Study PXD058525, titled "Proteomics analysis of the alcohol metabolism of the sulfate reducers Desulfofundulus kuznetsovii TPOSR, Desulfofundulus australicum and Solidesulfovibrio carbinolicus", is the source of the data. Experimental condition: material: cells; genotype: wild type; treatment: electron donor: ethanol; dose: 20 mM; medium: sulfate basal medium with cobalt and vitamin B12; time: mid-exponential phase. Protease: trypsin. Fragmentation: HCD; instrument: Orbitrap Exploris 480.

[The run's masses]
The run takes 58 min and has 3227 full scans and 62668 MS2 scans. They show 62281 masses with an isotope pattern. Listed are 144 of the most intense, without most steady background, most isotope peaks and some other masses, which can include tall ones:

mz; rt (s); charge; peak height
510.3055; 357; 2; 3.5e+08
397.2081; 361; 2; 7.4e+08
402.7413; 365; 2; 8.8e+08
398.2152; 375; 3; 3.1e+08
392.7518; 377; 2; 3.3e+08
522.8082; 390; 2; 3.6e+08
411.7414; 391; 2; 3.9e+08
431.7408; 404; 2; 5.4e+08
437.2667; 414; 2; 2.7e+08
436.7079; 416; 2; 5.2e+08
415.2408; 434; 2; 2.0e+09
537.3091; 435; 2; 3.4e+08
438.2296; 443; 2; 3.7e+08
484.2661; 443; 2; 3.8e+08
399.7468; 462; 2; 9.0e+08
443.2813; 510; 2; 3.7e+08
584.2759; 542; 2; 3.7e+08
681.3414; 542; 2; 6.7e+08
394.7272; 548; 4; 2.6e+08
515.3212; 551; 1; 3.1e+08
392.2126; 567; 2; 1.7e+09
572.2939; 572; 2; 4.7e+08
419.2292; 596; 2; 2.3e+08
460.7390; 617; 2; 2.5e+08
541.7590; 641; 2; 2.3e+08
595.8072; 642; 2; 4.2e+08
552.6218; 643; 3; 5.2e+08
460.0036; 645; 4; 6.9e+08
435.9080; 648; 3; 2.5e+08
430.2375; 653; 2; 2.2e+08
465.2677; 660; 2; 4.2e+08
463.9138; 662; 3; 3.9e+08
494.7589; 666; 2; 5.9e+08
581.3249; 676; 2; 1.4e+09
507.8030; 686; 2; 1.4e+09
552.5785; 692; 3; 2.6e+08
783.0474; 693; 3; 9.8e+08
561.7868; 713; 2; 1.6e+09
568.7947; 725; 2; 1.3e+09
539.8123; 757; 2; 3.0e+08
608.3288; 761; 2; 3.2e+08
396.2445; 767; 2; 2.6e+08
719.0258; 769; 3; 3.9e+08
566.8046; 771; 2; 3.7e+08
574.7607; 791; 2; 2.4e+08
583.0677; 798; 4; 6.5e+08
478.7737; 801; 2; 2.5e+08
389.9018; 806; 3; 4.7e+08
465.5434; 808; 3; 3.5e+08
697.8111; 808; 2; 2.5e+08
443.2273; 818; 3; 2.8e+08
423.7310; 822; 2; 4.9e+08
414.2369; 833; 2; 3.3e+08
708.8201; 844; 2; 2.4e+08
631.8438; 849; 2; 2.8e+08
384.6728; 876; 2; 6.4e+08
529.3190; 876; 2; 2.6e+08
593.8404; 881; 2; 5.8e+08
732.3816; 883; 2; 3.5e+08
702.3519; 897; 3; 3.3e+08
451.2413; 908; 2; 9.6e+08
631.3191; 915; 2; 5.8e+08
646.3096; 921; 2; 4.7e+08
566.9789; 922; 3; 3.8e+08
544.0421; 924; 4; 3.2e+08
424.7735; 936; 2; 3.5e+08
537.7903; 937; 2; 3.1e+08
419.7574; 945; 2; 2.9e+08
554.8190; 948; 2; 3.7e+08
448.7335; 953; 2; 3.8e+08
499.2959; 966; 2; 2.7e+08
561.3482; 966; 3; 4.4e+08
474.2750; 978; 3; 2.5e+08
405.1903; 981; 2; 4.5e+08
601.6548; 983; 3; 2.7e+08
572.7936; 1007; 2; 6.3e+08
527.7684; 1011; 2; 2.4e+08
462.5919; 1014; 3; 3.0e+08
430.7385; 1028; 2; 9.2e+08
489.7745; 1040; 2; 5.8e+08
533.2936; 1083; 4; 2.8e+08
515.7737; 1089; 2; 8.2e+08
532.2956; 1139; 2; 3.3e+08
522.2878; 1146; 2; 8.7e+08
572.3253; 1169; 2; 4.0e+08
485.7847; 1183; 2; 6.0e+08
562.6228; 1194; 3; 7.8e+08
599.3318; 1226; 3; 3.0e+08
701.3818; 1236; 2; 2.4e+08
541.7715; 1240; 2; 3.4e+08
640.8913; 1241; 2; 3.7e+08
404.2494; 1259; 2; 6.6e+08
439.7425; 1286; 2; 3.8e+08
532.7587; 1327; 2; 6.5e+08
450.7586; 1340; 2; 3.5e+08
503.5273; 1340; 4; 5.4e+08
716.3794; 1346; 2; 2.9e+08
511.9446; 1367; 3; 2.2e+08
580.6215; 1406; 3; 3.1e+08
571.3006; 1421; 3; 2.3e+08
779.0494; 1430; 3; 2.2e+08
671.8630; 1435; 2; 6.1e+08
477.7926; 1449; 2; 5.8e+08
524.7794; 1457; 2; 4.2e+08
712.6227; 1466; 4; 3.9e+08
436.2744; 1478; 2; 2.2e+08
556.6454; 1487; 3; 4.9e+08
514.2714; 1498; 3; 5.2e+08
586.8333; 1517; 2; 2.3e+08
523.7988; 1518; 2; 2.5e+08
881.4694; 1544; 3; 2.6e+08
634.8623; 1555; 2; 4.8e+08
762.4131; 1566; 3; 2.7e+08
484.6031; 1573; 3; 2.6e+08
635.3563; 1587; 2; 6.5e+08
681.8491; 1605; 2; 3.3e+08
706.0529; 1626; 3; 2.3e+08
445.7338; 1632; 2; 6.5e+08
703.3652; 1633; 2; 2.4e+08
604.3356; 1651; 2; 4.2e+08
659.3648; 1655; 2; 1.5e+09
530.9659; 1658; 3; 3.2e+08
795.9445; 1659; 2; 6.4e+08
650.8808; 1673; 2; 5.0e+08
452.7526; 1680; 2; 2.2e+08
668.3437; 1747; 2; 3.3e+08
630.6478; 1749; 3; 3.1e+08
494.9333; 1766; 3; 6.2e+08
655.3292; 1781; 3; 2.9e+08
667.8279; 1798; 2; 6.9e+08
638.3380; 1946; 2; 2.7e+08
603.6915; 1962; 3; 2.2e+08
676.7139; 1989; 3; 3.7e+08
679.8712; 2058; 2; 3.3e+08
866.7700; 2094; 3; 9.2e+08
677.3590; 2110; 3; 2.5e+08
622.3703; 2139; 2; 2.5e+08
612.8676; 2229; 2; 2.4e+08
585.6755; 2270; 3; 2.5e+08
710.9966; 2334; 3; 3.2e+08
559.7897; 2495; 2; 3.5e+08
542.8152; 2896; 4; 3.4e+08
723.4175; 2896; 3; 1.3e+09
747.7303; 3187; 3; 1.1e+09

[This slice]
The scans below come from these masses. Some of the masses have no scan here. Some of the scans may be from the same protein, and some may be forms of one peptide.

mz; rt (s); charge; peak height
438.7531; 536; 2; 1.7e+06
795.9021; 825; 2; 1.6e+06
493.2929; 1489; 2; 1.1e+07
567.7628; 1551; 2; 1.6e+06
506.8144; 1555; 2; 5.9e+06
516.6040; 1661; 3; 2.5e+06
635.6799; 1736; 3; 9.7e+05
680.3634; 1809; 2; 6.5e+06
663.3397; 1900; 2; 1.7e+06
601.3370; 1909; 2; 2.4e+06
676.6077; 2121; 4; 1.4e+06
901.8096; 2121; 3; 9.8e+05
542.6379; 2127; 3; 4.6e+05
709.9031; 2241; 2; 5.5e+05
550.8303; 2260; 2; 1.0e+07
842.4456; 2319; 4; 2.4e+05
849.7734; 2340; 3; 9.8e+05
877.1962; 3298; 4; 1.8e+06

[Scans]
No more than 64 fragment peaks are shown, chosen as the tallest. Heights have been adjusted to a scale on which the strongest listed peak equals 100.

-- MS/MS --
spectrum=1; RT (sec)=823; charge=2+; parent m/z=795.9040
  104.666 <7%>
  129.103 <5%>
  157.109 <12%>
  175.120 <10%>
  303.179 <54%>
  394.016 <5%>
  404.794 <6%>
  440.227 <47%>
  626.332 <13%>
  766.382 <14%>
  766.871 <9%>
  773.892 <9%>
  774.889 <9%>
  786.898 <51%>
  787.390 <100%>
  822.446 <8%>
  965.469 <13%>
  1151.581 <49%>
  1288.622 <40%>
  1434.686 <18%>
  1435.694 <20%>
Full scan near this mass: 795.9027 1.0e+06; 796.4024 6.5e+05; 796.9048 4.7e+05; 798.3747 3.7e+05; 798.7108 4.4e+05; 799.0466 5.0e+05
Putative IDs: {"RPADSVPVYSTDAGR": 0.90}
From: Stress response translation initiation inhibitor YciH (yciH, A0A4P6HQ58, Solidesulfovibrio carbinolicus)
Fragment ions: y1 = 175.120, y3 = 303.179, y9 = 965.469, y11 = 1151.581, y14 = 1434.686, b4 = 440.227, b6 = 626.332, b8 = 822.446, b12 = 1288.622, y1-H2O = 157.109, p-H2O²⁺ = 786.898, p-NH3²⁺ = 787.390, y14 isotope = 1435.694

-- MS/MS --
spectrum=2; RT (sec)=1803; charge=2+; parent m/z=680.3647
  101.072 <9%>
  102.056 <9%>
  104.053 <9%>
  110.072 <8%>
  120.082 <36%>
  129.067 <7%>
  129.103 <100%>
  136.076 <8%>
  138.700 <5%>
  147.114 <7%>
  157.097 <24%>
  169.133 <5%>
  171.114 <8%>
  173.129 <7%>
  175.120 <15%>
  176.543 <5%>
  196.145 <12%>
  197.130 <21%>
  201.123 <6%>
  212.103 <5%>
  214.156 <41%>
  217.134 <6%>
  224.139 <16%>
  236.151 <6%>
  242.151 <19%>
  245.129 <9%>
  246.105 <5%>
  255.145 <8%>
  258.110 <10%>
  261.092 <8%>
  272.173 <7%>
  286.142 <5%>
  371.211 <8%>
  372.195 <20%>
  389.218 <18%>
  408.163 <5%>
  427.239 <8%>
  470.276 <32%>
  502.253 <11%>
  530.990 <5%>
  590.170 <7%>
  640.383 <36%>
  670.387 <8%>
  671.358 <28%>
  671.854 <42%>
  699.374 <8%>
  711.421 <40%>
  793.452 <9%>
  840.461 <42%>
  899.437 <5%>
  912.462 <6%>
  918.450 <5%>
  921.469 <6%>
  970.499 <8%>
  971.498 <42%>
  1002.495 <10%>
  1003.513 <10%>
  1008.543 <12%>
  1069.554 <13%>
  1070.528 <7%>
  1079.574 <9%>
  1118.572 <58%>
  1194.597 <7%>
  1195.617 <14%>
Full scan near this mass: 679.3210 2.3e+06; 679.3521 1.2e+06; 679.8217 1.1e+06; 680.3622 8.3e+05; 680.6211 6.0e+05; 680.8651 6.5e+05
Putative IDs: {"QLFMEAGLPTPR": 0.99}
From: D-alanine--D-alanine ligase (ddl, A0A4P6HLC5, Solidesulfovibrio carbinolicus)
Fragment ions: y1 = 175.120, y2 = 272.173, y4 = 470.276, y6 = 640.383, y7 = 711.421, y8 = 840.461, y9 = 971.498, y10 = 1118.572, b2 = 242.151, b3 = 389.218, y2-NH3 = 255.145, b2-H2O = 224.139, b3-H2O = 371.211, b3-NH3 = 372.195, b4-H2O = 502.253, b10-H2O = 1070.528, a1 = 101.072, a2 = 214.156, p-H2O²⁺ = 671.358, p-NH3²⁺ = 671.854, int. AG = 129.067, int. GL = 171.114, int. EAG = 258.110, int. ME = 261.092, int. FME = 408.163, imm E = 102.056, imm M = 104.053, imm F = 120.082

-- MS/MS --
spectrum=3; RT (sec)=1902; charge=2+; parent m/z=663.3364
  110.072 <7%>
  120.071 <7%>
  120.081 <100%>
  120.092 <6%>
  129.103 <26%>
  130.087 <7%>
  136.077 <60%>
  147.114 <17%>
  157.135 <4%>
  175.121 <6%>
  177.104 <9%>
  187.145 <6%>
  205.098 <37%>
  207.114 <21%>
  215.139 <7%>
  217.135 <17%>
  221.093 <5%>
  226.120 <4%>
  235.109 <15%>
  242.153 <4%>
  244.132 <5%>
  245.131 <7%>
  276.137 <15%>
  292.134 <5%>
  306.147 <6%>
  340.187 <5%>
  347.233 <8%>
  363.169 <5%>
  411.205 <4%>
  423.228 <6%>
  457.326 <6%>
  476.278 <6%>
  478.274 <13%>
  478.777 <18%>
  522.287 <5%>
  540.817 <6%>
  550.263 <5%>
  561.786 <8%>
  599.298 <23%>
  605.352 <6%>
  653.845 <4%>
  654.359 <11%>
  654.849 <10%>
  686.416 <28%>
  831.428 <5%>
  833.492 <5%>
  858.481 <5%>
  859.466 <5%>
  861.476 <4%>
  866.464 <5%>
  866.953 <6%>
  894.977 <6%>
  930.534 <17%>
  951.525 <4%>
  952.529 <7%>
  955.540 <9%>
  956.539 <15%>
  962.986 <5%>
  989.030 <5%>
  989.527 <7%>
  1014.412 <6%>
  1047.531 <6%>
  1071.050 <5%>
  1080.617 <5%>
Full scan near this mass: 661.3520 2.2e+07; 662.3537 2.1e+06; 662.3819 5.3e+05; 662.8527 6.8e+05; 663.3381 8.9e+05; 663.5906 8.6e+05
Putative IDs: no confident match

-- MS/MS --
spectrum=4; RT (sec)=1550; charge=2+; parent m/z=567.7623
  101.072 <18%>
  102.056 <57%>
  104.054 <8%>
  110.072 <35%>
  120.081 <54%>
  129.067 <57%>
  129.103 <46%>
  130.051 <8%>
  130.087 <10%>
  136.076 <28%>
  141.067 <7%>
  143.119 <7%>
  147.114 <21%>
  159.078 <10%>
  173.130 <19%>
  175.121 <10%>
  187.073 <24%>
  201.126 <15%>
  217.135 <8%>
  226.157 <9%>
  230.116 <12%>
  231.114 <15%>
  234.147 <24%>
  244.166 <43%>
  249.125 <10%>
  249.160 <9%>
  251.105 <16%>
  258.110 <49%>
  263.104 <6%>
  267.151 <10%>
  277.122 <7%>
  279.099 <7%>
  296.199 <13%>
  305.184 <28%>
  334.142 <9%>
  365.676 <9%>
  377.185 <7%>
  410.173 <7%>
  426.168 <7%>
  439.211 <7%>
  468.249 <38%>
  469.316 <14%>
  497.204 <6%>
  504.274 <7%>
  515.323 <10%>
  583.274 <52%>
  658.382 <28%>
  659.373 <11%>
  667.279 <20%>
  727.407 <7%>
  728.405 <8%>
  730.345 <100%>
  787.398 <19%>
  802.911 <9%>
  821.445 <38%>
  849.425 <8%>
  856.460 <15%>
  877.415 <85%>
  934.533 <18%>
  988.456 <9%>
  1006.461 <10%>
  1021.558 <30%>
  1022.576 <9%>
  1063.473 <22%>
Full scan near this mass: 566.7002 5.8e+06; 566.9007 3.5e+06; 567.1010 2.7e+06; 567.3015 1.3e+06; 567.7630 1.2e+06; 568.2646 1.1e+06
Putative IDs: {"AGEFFDYASK": 0.99}
From: D-alanine--D-alanine ligase (ddl, A0A4P6HLC5, Solidesulfovibrio carbinolicus)
Fragment ions: y1 = 147.114, y2 = 234.147, y3 = 305.184, y4 = 468.249, y5 = 583.274, y6 = 730.345, y6²⁺ = 365.676, y7 = 877.415, y7²⁺ = 439.211, y8 = 1006.461, y9 = 1063.473, b2 = 129.067, b3 = 258.110, b6 = 667.279, y1-H2O = 129.103, y1-NH3 = 130.087, y8-H2O = 988.456, a2 = 101.072, a3 = 230.116, int. AS-H2O = 141.067, int. AS = 159.078, int. GE = 187.073, int. EF-CO = 249.125, int. DY-CO = 251.105, int. FD = 263.104, int. EF = 277.122, int. DY = 279.099, int. GEF = 334.142, int. FFD = 410.173, int. FDY = 426.168, int. FDYA = 497.204, imm E = 102.056, imm F = 120.081, imm Y = 136.076

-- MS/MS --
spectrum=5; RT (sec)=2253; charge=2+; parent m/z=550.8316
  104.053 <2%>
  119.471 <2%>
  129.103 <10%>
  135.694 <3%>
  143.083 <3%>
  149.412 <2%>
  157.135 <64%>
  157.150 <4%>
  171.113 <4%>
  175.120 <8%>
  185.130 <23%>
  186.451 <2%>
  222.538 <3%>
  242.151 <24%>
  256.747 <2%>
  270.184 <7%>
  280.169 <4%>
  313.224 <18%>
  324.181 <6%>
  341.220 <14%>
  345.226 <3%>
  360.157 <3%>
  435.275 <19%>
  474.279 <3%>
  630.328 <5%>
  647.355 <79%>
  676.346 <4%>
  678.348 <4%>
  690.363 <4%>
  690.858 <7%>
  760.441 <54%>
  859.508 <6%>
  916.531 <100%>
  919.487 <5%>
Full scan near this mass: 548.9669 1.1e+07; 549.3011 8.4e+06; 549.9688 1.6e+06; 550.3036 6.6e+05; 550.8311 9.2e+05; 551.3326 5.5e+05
Putative IDs: {"AIGVLPDFLR": 0.99}
From: Cytokinin riboside 5'-monophosphate phosphoribohydrolase (C3Y92_11405, A0A4P6HKT3, Solidesulfovibrio carbinolicus)
Fragment ions: y1 = 175.120, y3 = 435.275, y5 = 647.355, y5²⁺ = 324.181, y6 = 760.441, y7 = 859.508, y8 = 916.531, b2 = 185.130, b3 = 242.151, b4 = 341.220, y5-NH3 = 630.328, a2 = 157.135, a4 = 313.224, int. IG = 171.113, int. IGV = 270.184, int. PDF = 360.157

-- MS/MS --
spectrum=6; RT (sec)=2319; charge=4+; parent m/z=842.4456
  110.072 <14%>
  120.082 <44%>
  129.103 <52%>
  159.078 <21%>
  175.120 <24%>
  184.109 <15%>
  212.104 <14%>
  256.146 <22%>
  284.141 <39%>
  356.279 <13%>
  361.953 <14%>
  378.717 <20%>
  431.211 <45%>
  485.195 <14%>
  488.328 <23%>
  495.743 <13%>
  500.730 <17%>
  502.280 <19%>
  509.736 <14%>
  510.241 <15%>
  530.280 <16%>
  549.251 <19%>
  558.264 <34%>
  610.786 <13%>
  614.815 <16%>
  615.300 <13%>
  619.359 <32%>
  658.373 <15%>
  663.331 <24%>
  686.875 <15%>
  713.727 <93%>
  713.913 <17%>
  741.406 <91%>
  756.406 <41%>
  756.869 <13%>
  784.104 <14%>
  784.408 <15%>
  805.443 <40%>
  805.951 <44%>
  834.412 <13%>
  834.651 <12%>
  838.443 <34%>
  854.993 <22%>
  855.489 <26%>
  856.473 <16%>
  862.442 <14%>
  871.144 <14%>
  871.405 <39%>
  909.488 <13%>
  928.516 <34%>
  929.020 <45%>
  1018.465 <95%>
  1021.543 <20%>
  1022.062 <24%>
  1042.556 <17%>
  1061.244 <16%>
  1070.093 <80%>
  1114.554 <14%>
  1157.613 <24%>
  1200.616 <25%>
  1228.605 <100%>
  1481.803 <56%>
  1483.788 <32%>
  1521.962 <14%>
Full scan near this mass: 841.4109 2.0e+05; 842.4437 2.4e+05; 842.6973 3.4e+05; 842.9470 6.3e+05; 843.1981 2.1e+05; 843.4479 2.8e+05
Putative IDs: {"DAGTSARPDFPLPWFVKPNLGGSSIHMTLVR": 0.99}
From: D-alanine--D-alanine ligase (ddl, A0A4P6HLC5, Solidesulfovibrio carbinolicus)
Fragment ions: y1 = 175.120, y4 = 488.328, y5 = 619.359, y6 = 756.406, y6²⁺ = 378.717, y11 = 1157.613, y14 = 1481.803, y14²⁺ = 741.406, y15²⁺ = 805.443, y16²⁺ = 854.993, y17²⁺ = 928.516, y18²⁺ = 1021.543, y19²⁺ = 1070.093, y19³⁺ = 713.727, y23³⁺ = 871.144, b9 = 871.405, b10 = 1018.465, b10²⁺ = 509.736, b11²⁺ = 558.264, b12 = 1228.605, b12²⁺ = 614.815, b13²⁺ = 663.331, b6-H2O = 485.195, b10-H2O²⁺ = 500.730, b11-H2O²⁺ = 549.251, a2 = 159.078, a12 = 1200.616, int. PN-CO = 184.109, int. PN = 212.104, int. PW-CO = 256.146, int. PW = 284.141, int. PWF = 431.211, int. PWFV = 530.280, int. PWFVK = 658.373, imm H = 110.072, imm F = 120.082, b10²⁺ isotope = 510.241, y15²⁺ isotope = 805.951, y16²⁺ isotope = 855.489, y17²⁺ isotope = 929.020

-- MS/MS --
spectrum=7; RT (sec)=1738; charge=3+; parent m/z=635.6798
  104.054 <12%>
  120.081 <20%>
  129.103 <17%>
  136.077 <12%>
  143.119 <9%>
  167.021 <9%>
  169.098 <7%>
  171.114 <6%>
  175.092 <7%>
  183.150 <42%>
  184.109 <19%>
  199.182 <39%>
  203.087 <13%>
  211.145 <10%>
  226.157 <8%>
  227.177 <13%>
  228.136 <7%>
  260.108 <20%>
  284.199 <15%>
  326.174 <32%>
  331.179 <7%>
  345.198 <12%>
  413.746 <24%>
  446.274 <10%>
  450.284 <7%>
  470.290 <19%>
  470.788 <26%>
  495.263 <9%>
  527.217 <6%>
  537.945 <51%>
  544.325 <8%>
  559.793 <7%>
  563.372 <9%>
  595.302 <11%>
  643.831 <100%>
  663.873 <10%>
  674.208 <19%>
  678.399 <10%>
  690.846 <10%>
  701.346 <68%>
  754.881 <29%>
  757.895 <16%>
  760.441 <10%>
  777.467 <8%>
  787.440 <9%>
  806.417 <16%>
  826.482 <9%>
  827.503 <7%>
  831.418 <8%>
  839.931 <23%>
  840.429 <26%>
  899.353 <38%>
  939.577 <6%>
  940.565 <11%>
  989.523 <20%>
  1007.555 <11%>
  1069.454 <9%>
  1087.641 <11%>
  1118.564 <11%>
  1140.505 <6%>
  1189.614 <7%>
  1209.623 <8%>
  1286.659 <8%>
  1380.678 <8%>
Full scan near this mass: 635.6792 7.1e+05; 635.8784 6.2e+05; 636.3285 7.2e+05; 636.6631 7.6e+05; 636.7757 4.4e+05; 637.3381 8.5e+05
Putative IDs: {"IIGIGAGNSDTEVDIFRK": 0.99}
From: TlpA family protein disulfide reductase (C3Y92_16235, A0A4P6HNP8, Solidesulfovibrio carbinolicus)
Fragment ions: y3 = 450.284, y4 = 563.372, y5 = 678.399, y6 = 777.467, y8 = 1007.555, y10 = 1209.623, y12 = 1380.678, y12²⁺ = 690.846, y14²⁺ = 754.881, y16²⁺ = 839.931, b2 = 227.177, b3 = 284.199, y1-H2O = 129.103, y6-NH3 = 760.441, y16-NH3²⁺ = 831.418, a2 = 199.182, int. GIG = 228.136, imm F = 120.081, y16²⁺ isotope = 840.429

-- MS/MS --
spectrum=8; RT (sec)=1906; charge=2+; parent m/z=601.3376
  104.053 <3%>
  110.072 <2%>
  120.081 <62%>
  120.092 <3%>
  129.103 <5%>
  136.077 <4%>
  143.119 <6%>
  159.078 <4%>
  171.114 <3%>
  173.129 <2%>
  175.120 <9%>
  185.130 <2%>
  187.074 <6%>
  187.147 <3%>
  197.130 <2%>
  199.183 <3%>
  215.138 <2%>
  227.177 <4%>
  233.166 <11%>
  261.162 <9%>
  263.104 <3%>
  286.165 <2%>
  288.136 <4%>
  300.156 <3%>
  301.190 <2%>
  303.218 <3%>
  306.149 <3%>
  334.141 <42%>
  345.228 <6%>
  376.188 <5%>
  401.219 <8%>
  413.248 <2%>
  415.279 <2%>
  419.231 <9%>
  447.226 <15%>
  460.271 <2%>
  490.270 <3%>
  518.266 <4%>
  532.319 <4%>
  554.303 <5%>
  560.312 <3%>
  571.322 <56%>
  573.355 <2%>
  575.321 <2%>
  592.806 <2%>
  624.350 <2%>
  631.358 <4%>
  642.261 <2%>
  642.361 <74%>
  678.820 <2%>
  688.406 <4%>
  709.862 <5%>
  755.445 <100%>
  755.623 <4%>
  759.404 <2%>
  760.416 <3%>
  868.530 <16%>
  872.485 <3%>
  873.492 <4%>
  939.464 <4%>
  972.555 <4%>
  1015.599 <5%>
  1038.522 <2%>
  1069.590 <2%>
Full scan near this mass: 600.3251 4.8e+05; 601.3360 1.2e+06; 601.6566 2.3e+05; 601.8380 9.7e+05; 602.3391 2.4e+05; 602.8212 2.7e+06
Putative IDs: {"ADFILAPEGLR": 0.99}
From: D-alanine--D-alanine ligase (ddl, A0A4P6HLC5, Solidesulfovibrio carbinolicus)
Fragment ions: y1 = 175.120, y3 = 345.228, y5 = 571.322, y5²⁺ = 286.165, y6 = 642.361, y7 = 755.445, y8 = 868.530, y9 = 1015.599, b2 = 187.074, b3 = 334.141, b4 = 447.226, b5 = 560.312, y6-H2O = 624.350, a2 = 159.078, a3 = 306.149, a4 = 419.231, a5 = 532.319, int. GL-CO = 143.119, int. GL = 171.114, int. LA = 185.130, int. IL-CO = 199.183, int. IL = 227.177, int. FI-CO = 233.166, int. FI = 261.162, int. DF = 263.104, int. EGL = 300.156, int. DFI = 376.188, imm F = 120.081

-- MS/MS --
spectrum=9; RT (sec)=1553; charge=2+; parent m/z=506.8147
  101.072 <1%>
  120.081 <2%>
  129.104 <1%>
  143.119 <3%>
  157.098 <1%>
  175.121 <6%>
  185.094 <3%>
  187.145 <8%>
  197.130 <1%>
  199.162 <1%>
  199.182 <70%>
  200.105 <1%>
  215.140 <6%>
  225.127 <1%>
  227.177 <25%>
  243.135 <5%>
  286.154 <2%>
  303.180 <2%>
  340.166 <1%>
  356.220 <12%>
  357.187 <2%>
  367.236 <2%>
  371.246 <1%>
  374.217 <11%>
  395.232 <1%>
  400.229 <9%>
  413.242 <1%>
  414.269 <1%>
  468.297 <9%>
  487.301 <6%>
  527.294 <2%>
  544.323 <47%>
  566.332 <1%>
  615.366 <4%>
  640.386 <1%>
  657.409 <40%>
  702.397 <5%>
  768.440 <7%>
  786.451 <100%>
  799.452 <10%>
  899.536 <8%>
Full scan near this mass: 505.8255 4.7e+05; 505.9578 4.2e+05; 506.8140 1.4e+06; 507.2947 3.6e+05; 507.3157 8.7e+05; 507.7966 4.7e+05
Putative IDs: {"LIELGLAQR": 0.99}
From: D-alanine--D-alanine ligase (ddl, A0A4P6HLC5, Solidesulfovibrio carbinolicus)
Fragment ions: y1 = 175.121, y2 = 303.180, y3 = 374.217, y4 = 487.301, y5 = 544.323, y6 = 657.409, y7 = 786.451, y8 = 899.536, b2 = 227.177, b3 = 356.220, y2-NH3 = 286.154, y3-NH3 = 357.187, y5-NH3 = 527.294, y6-NH3 = 640.386, y7-H2O = 768.440, a2 = 199.182, int. AQ = 200.105, int. IE-CO = 215.140, int. IE-H2O = 225.127, int. IE = 243.135, int. IELG = 413.242, imm Q = 101.072

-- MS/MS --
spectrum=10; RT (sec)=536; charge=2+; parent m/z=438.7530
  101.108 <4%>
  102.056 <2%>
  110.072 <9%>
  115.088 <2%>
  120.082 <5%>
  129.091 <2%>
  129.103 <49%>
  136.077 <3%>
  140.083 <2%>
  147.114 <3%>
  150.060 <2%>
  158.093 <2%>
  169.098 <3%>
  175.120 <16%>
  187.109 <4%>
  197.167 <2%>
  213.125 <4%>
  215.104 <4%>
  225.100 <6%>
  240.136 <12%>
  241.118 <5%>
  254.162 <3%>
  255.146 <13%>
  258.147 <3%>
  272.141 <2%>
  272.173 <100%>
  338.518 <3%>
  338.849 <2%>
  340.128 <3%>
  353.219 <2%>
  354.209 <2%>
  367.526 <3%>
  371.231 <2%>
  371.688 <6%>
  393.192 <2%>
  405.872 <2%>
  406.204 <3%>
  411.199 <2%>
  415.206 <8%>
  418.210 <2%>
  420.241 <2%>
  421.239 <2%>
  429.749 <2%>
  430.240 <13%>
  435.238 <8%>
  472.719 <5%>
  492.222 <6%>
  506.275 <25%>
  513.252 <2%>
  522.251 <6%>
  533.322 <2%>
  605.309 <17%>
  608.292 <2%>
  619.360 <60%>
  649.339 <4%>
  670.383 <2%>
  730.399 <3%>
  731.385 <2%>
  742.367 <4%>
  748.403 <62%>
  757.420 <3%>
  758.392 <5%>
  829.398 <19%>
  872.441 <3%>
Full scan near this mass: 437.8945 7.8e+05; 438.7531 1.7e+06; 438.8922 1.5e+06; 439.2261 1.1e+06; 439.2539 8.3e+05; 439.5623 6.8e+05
Putative IDs: {"KELAYPR": 0.99}
From: Cytokinin riboside 5'-monophosphate phosphoribohydrolase (C3Y92_11405, A0A4P6HKT3, Solidesulfovibrio carbinolicus)
Fragment ions: y1 = 175.120, y2 = 272.173, y3 = 435.238, y4 = 506.275, y5 = 619.360, y6 = 748.403, b2 = 258.147, b3 = 371.231, y1-NH3 = 158.093, y2-H2O = 254.162, y2-NH3 = 255.146, y3-NH3 = 418.210, y6-H2O = 730.399, b2-H2O = 240.136, b2-NH3 = 241.118, b3-H2O = 353.219, b4-NH3²⁺ = 213.125, a1 = 101.108, p-H2O²⁺ = 429.749, p-NH3²⁺ = 430.240, imm E = 102.056, imm Y = 136.077

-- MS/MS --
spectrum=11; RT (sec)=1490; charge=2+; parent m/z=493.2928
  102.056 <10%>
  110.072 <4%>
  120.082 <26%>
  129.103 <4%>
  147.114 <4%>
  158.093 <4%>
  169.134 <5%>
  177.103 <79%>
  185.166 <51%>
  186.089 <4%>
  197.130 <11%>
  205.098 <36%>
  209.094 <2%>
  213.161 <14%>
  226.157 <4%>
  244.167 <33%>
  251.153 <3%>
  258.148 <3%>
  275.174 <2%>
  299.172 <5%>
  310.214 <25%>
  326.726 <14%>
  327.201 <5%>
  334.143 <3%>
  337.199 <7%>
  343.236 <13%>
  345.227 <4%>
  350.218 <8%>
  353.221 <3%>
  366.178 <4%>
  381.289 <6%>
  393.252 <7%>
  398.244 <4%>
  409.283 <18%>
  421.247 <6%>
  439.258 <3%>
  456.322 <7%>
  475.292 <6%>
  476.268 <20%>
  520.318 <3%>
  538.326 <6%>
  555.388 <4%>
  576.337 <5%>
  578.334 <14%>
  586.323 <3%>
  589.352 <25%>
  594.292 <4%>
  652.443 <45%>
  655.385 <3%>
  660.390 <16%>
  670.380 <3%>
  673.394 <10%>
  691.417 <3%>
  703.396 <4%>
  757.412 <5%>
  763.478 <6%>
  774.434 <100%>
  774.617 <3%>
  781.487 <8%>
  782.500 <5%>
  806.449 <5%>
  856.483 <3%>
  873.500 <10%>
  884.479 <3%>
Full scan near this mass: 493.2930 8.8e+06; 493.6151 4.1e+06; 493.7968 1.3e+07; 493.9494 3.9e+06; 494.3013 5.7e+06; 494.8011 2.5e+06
Putative IDs: {"GFEPVIVPK": 0.99}
From: Cytokinin riboside 5'-monophosphate phosphoribohydrolase (C3Y92_11405, A0A4P6HKT3, Solidesulfovibrio carbinolicus)
Fragment ions: y1 = 147.114, y2 = 244.167, y3 = 343.236, y4 = 456.322, y5 = 555.388, y6 = 652.443, y6²⁺ = 326.726, y7 = 781.487, b2 = 205.098, b3 = 334.143, y1-H2O = 129.103, y2-H2O = 226.157, y7-H2O = 763.478, a2 = 177.103, int. PVI = 310.214, int. PVIV = 409.283, int. EPVI = 439.258, imm E = 102.056, imm F = 120.082

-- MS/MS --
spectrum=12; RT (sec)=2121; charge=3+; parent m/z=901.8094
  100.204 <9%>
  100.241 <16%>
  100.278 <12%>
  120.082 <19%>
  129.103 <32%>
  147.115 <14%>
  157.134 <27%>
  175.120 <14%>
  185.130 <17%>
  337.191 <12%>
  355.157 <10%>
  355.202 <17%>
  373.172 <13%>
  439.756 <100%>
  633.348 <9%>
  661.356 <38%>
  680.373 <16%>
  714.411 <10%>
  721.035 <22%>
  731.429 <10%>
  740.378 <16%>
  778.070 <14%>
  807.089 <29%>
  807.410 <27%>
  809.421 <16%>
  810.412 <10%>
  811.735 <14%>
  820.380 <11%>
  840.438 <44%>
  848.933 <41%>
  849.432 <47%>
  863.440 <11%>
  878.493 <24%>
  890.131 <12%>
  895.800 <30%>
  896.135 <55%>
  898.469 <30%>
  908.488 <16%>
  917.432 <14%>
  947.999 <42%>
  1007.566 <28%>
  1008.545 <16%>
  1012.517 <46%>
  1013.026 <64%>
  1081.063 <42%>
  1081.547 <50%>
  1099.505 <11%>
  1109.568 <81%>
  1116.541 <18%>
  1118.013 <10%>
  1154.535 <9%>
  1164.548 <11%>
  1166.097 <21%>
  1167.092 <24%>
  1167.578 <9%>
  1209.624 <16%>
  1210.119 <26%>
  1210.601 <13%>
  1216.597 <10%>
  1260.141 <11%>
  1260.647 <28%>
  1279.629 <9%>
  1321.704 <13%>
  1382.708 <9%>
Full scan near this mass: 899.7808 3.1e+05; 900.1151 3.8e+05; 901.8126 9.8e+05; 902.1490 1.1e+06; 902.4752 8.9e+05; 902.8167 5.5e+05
Putative IDs: {"ALTSLGHEVVPYDLSQDFPGFVRR": 0.99}
From: D-alanine--D-alanine ligase (ddl, A0A4P6HLC5, Solidesulfovibrio carbinolicus)
Fragment ions: y1 = 175.120, y6 = 731.429, y7 = 878.493, y7²⁺ = 439.756, y11 = 1321.704, y11²⁺ = 661.356, y14²⁺ = 848.933, y15²⁺ = 898.469, y16²⁺ = 947.999, y17²⁺ = 1012.517, y18²⁺ = 1081.063, y19²⁺ = 1109.568, y20²⁺ = 1166.097, y21²⁺ = 1209.624, y22²⁺ = 1260.141, y22³⁺ = 840.438, b2 = 185.130, b7 = 680.373, b8 = 809.421, b9 = 908.488, b10 = 1007.566, b13 = 1382.708, y6-NH3 = 714.411, b4-H2O = 355.202, a2 = 157.134, p-H2O³⁺ = 895.800, p-NH3³⁺ = 896.135, imm F = 120.082, y14²⁺ isotope = 849.432, y17²⁺ isotope = 1013.026, y21²⁺ isotope = 1210.119, y22²⁺ isotope = 1260.647

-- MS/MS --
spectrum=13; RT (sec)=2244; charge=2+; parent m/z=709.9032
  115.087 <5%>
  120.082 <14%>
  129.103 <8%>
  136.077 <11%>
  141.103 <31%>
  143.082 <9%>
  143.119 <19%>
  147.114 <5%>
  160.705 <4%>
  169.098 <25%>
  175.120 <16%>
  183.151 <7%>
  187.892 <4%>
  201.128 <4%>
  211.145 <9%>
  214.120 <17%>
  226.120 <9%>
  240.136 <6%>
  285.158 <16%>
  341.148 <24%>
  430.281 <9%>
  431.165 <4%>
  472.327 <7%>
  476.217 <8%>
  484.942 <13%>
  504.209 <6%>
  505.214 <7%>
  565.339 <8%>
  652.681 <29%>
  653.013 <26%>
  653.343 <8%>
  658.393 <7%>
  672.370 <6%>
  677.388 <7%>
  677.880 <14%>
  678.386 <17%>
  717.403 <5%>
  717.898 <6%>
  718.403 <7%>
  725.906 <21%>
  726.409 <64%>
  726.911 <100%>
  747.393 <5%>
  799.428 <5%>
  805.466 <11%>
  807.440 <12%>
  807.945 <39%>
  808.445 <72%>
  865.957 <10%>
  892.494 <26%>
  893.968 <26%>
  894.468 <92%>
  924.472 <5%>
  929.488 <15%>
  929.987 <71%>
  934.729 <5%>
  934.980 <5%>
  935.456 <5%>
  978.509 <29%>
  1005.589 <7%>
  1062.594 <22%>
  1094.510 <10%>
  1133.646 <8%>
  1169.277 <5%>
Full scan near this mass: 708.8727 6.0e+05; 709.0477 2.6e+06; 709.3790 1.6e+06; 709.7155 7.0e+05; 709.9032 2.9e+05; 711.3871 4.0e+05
Putative IDs: {"AAAAAGLSFADLIAR as its M+1 isotope": 0.90}
From: D-alanine--D-alanine ligase (ddl, A0A4P6HLC5, Solidesulfovibrio carbinolicus)
Fragment ions: y1 = 175.120, y4 = 472.327, y6 = 658.393, y7 = 805.466, y8 = 892.494, y9 = 1005.589, y10 = 1062.594, y11 = 1133.646, b2 = 143.082, b3 = 214.120, b4 = 285.158, a2 = 115.087, imm F = 120.082

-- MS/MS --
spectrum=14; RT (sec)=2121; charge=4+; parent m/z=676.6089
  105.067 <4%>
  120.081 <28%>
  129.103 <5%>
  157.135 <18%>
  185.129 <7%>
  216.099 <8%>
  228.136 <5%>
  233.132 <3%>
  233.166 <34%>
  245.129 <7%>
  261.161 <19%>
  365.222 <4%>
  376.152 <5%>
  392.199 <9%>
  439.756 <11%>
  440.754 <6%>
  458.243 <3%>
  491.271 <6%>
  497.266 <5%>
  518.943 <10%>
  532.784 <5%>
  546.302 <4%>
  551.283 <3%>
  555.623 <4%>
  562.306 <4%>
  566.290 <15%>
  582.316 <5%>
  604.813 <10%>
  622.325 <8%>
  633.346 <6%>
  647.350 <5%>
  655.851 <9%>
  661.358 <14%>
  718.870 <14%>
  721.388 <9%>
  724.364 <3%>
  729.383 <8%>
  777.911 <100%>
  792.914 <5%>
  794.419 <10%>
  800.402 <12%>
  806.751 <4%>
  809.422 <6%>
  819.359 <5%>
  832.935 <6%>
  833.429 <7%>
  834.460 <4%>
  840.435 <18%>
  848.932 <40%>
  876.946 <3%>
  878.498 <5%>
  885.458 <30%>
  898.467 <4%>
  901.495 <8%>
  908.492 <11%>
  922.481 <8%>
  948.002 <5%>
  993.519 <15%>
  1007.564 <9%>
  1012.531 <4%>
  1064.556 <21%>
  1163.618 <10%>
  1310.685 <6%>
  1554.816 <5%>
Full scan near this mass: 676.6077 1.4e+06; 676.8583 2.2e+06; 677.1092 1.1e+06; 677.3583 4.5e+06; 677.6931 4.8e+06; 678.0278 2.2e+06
The same neutral mass as scan 12, at another charge and at about the same time. The peaks in common include that scan's y7, y7²⁺, y11²⁺, y14²⁺, y15²⁺, y16²⁺, y17²⁺ and y22³⁺.
Putative IDs: {"ALTSLGHEVVPYDLSQDFPGFVRR": 0.99}
From: D-alanine--D-alanine ligase (ddl, A0A4P6HLC5, Solidesulfovibrio carbinolicus)
Fragment ions: y7 = 878.498, y7²⁺ = 439.756, y8 = 993.519, y8²⁺ = 497.266, y10²⁺ = 604.813, y11²⁺ = 661.358, y12²⁺ = 718.870, y13²⁺ = 800.402, y14²⁺ = 848.932, y14³⁺ = 566.290, y15²⁺ = 898.467, y16²⁺ = 948.002, y17²⁺ = 1012.531, y21³⁺ = 806.751, y22³⁺ = 840.435, b2 = 185.129, b8 = 809.422, b9 = 908.492, b10 = 1007.564, a2 = 157.135, int. PYD = 376.152, imm F = 120.081
Further peaks fit a co-eluting peptide: FLSQPFFVAAQFTGKEGR (3+, m/z 677.36): b2 = 261.161, y5 = 546.302, y6 = 647.350, y7 = 794.419, y8 = 922.481, y10 = 1064.556, y11 = 1163.618, y12 = 1310.685, y14 = 1554.816

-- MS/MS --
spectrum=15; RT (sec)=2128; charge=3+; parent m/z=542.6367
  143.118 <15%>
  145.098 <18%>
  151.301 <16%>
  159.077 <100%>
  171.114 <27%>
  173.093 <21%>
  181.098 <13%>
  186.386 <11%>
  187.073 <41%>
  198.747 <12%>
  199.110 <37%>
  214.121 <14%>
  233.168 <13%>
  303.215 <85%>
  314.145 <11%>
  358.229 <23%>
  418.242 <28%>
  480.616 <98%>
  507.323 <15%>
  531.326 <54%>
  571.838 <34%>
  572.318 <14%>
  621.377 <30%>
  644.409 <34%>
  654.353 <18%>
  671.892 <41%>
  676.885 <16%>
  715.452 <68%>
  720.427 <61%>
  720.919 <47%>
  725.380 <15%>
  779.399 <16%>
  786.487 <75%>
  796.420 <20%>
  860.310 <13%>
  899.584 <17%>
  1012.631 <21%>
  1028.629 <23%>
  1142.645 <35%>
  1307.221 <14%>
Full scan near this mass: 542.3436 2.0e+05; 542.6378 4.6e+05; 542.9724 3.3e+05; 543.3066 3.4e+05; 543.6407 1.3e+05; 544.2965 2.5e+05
Putative IDs: {"DAPTVNELAALIDKR": 0.99}
From: TlpA family protein disulfide reductase (C3Y92_16235, A0A4P6HNP8, Solidesulfovibrio carbinolicus)
Fragment ions: y2 = 303.215, y3 = 418.242, y4 = 531.326, y5 = 644.409, y6 = 715.452, y6²⁺ = 358.229, y7 = 786.487, y8 = 899.584, y9 = 1028.629, y10 = 1142.645, y10²⁺ = 571.838, y11²⁺ = 621.377, y12²⁺ = 671.892, y13²⁺ = 720.427, y13³⁺ = 480.616, b2 = 187.073, a2 = 159.077, int. PT-CO = 171.114, int. PT-H2O = 181.098, int. PT = 199.110, int. VN = 214.121, int. PTVNEL = 654.353

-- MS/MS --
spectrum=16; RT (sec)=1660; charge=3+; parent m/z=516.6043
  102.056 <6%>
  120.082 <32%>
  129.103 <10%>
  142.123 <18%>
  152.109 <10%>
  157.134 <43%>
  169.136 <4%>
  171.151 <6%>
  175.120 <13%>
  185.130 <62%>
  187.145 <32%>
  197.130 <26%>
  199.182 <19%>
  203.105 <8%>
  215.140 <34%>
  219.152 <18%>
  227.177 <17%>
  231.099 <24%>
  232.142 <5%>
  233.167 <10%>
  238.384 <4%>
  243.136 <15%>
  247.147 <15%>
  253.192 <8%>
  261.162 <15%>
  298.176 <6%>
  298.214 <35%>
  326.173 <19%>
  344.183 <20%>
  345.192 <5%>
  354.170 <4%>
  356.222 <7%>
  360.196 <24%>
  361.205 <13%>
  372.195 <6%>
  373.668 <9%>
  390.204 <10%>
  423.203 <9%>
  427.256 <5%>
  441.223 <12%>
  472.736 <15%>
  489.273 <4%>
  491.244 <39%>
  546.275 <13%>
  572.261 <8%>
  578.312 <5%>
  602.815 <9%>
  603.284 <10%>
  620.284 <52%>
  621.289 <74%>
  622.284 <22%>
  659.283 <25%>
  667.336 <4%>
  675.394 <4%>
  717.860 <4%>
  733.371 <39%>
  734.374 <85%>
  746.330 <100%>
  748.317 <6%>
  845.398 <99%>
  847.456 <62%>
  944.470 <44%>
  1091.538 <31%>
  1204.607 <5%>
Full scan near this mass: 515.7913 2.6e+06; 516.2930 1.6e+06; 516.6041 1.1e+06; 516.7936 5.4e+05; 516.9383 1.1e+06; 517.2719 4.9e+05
Putative IDs: {"LTELFVVSSMHER": 0.99}
From: Cytokinin riboside 5'-monophosphate phosphoribohydrolase (C3Y92_11405, A0A4P6HKT3, Solidesulfovibrio carbinolicus)
Fragment ions: y1 = 175.120, y3 = 441.223, y4 = 572.261, y6 = 746.330, y6²⁺ = 373.668, y7 = 845.398, y7²⁺ = 423.203, y8 = 944.470, y8²⁺ = 472.736, y9 = 1091.538, y9²⁺ = 546.275, y10²⁺ = 602.815, y11²⁺ = 667.336, y12²⁺ = 717.860, b2 = 215.140, b3 = 344.183, b2-H2O = 197.130, b3-H2O = 326.173, a2 = 187.145, int. TE-CO = 203.105, int. FV-CO = 219.152, int. TE = 231.099, int. LF-CO = 233.167, int. EL = 243.136, int. FV = 247.147, int. LF = 261.162, int. ELF-H2O = 372.195, int. ELF = 390.204, int. ELFV = 489.273, imm E = 102.056, imm F = 120.082
Further peaks fit a co-eluting peptide: ALLLEMGAGR (2+, m/z 515.79): b2 = 185.130, y2 = 232.142, b3 = 298.214, y5 = 491.244, y6 = 620.284, y7 = 733.371

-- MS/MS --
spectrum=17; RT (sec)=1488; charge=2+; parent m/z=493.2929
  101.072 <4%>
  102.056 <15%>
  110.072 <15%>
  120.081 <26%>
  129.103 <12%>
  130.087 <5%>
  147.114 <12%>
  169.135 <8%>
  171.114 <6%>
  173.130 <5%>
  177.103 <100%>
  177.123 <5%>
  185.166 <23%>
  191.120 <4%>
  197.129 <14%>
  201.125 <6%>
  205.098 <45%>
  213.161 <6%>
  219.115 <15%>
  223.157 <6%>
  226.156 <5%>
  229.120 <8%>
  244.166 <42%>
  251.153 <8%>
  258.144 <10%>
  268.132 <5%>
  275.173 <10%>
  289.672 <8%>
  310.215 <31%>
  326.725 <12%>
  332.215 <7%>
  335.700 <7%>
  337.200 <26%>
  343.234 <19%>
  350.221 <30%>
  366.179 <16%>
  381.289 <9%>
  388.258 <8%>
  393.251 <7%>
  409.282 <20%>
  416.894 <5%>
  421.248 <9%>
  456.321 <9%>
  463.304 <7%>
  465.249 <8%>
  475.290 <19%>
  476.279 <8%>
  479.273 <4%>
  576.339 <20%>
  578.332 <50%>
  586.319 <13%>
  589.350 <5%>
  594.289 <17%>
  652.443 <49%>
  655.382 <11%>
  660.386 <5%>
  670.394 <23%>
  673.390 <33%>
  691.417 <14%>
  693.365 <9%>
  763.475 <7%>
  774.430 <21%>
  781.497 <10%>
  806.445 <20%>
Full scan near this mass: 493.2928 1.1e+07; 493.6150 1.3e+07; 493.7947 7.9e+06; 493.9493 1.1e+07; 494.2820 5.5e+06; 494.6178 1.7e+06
The same precursor as scan 11 and at about the same time. The peaks in common include that scan's b2, y1, y2, y3, y4, y6 and y6²⁺.
Putative IDs: {"GFEPVIVPK": 0.99}
From: Cytokinin riboside 5'-monophosphate phosphoribohydrolase (C3Y92_11405, A0A4P6HKT3, Solidesulfovibrio carbinolicus)
Fragment ions: y1 = 147.114, y2 = 244.166, y3 = 343.234, y4 = 456.321, y6 = 652.443, y6²⁺ = 326.725, b2 = 205.098, y1-H2O = 129.103, y1-NH3 = 130.087, y2-H2O = 226.156, y7-H2O = 763.475, a2 = 177.103, int. PVI = 310.215, int. PVIV = 409.282, imm E = 102.056, imm F = 120.081

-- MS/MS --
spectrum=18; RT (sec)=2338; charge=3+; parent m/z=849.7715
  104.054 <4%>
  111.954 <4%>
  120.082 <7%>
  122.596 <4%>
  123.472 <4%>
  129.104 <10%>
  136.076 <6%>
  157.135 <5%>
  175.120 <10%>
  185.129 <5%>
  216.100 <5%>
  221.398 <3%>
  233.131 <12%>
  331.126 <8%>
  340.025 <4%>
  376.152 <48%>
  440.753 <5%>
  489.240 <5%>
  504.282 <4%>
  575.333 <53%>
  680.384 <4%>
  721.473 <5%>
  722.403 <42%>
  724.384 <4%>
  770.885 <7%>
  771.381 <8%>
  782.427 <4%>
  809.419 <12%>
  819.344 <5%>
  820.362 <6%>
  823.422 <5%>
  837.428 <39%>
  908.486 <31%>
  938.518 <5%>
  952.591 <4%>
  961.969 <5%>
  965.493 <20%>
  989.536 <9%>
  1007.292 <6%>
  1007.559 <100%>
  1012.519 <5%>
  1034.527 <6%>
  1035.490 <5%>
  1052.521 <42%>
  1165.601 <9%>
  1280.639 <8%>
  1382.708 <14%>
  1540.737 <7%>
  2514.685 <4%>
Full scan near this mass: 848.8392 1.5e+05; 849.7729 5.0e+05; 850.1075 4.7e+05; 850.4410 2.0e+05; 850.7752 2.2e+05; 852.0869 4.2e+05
Relative to scan 12, the neutral mass is about 156.11 Da lighter. Recurring here: that scan's b2, b7, b8, b9, b10, b13 and y1. Shifted by that mass, divided by the ion's charge: scan 12's y11 to 1165.601 (y10 here), y14²⁺ to 770.885 (y13²⁺ here).
Putative IDs: {"ALTSLGHEVVPYDLSQDFPGFVR": 0.99}
From: D-alanine--D-alanine ligase (ddl, A0A4P6HLC5, Solidesulfovibrio carbinolicus)
Fragment ions: y1 = 175.120, y5 = 575.333, y6 = 722.403, y7 = 837.428, y8 = 965.493, y9 = 1052.521, y10 = 1165.601, y11 = 1280.639, y13 = 1540.737, y13²⁺ = 770.885, b2 = 185.129, b7 = 680.384, b8 = 809.419, b9 = 908.486, b10 = 1007.559, b10²⁺ = 504.282, b13 = 1382.708, y9-H2O = 1034.527, y9-NH3 = 1035.490, b10-H2O = 989.536, a2 = 157.135, int. SQ = 216.100, int. SQD = 331.126, int. PYD = 376.152, int. PYDL = 489.240, imm F = 120.082, imm Y = 136.076, y13²⁺ isotope = 771.381

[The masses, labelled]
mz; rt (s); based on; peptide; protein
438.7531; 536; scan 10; KELAYPR; Cytokinin riboside 5'-monophosphate phosphoribohydrolase (A0A4P6HKT3)
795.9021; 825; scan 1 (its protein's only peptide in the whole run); RPADSVPVYSTDAGR; yciH (rests on one peptide)
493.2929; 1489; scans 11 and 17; GFEPVIVPK; Cytokinin riboside 5'-monophosphate phosphoribohydrolase (A0A4P6HKT3)
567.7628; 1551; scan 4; AGEFFDYASK; ddl
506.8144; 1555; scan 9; LIELGLAQR; ddl
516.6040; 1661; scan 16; LTELFVVSSMHER; Cytokinin riboside 5'-monophosphate phosphoribohydrolase (A0A4P6HKT3)
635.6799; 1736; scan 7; IIGIGAGNSDTEVDIFRK; TlpA family protein disulfide reductase (A0A4P6HNP8)
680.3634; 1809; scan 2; QLFMEAGLPTPR; ddl
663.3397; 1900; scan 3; not assigned; -
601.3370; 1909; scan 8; ADFILAPEGLR; ddl
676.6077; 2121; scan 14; ALTSLGHEVVPYDLSQDFPGFVRR; ddl
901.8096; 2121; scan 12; ALTSLGHEVVPYDLSQDFPGFVRR; ddl
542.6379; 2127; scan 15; DAPTVNELAALIDKR; TlpA family protein disulfide reductase (A0A4P6HNP8)
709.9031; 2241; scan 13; AAAAAGLSFADLIAR as its M+1 isotope; ddl
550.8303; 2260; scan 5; AIGVLPDFLR; Cytokinin riboside 5'-monophosphate phosphoribohydrolase (A0A4P6HKT3)
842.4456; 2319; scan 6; DAGTSARPDFPLPWFVKPNLGGSSIHMTLVR; ddl
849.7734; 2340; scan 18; ALTSLGHEVVPYDLSQDFPGFVR; ddl
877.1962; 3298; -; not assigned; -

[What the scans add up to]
- Scans 2, 4, 6, 8, 9, 12, 13, 14 and 18: 8 peptides of D-alanine--D-alanine ligase (ddl, A0A4P6HLC5, Solidesulfovibrio carbinolicus). These scans cover residues 27-50, 101-112, 119-149, 198-207, 248-258 and 277-300 of its 304 residues.
- Scans 5, 10, 11, 16 and 17: 4 peptides of Cytokinin riboside 5'-monophosphate phosphoribohydrolase (C3Y92_11405, A0A4P6HKT3, Solidesulfovibrio carbinolicus). These scans cover residues 60-69, 71-90 and 178-186 of its 194 residues.
- Scans 7 and 15: 2 peptides of TlpA family protein disulfide reductase (C3Y92_16235, A0A4P6HNP8, Solidesulfovibrio carbinolicus). These scans cover residues 92-106 and 114-131 of its 195 residues.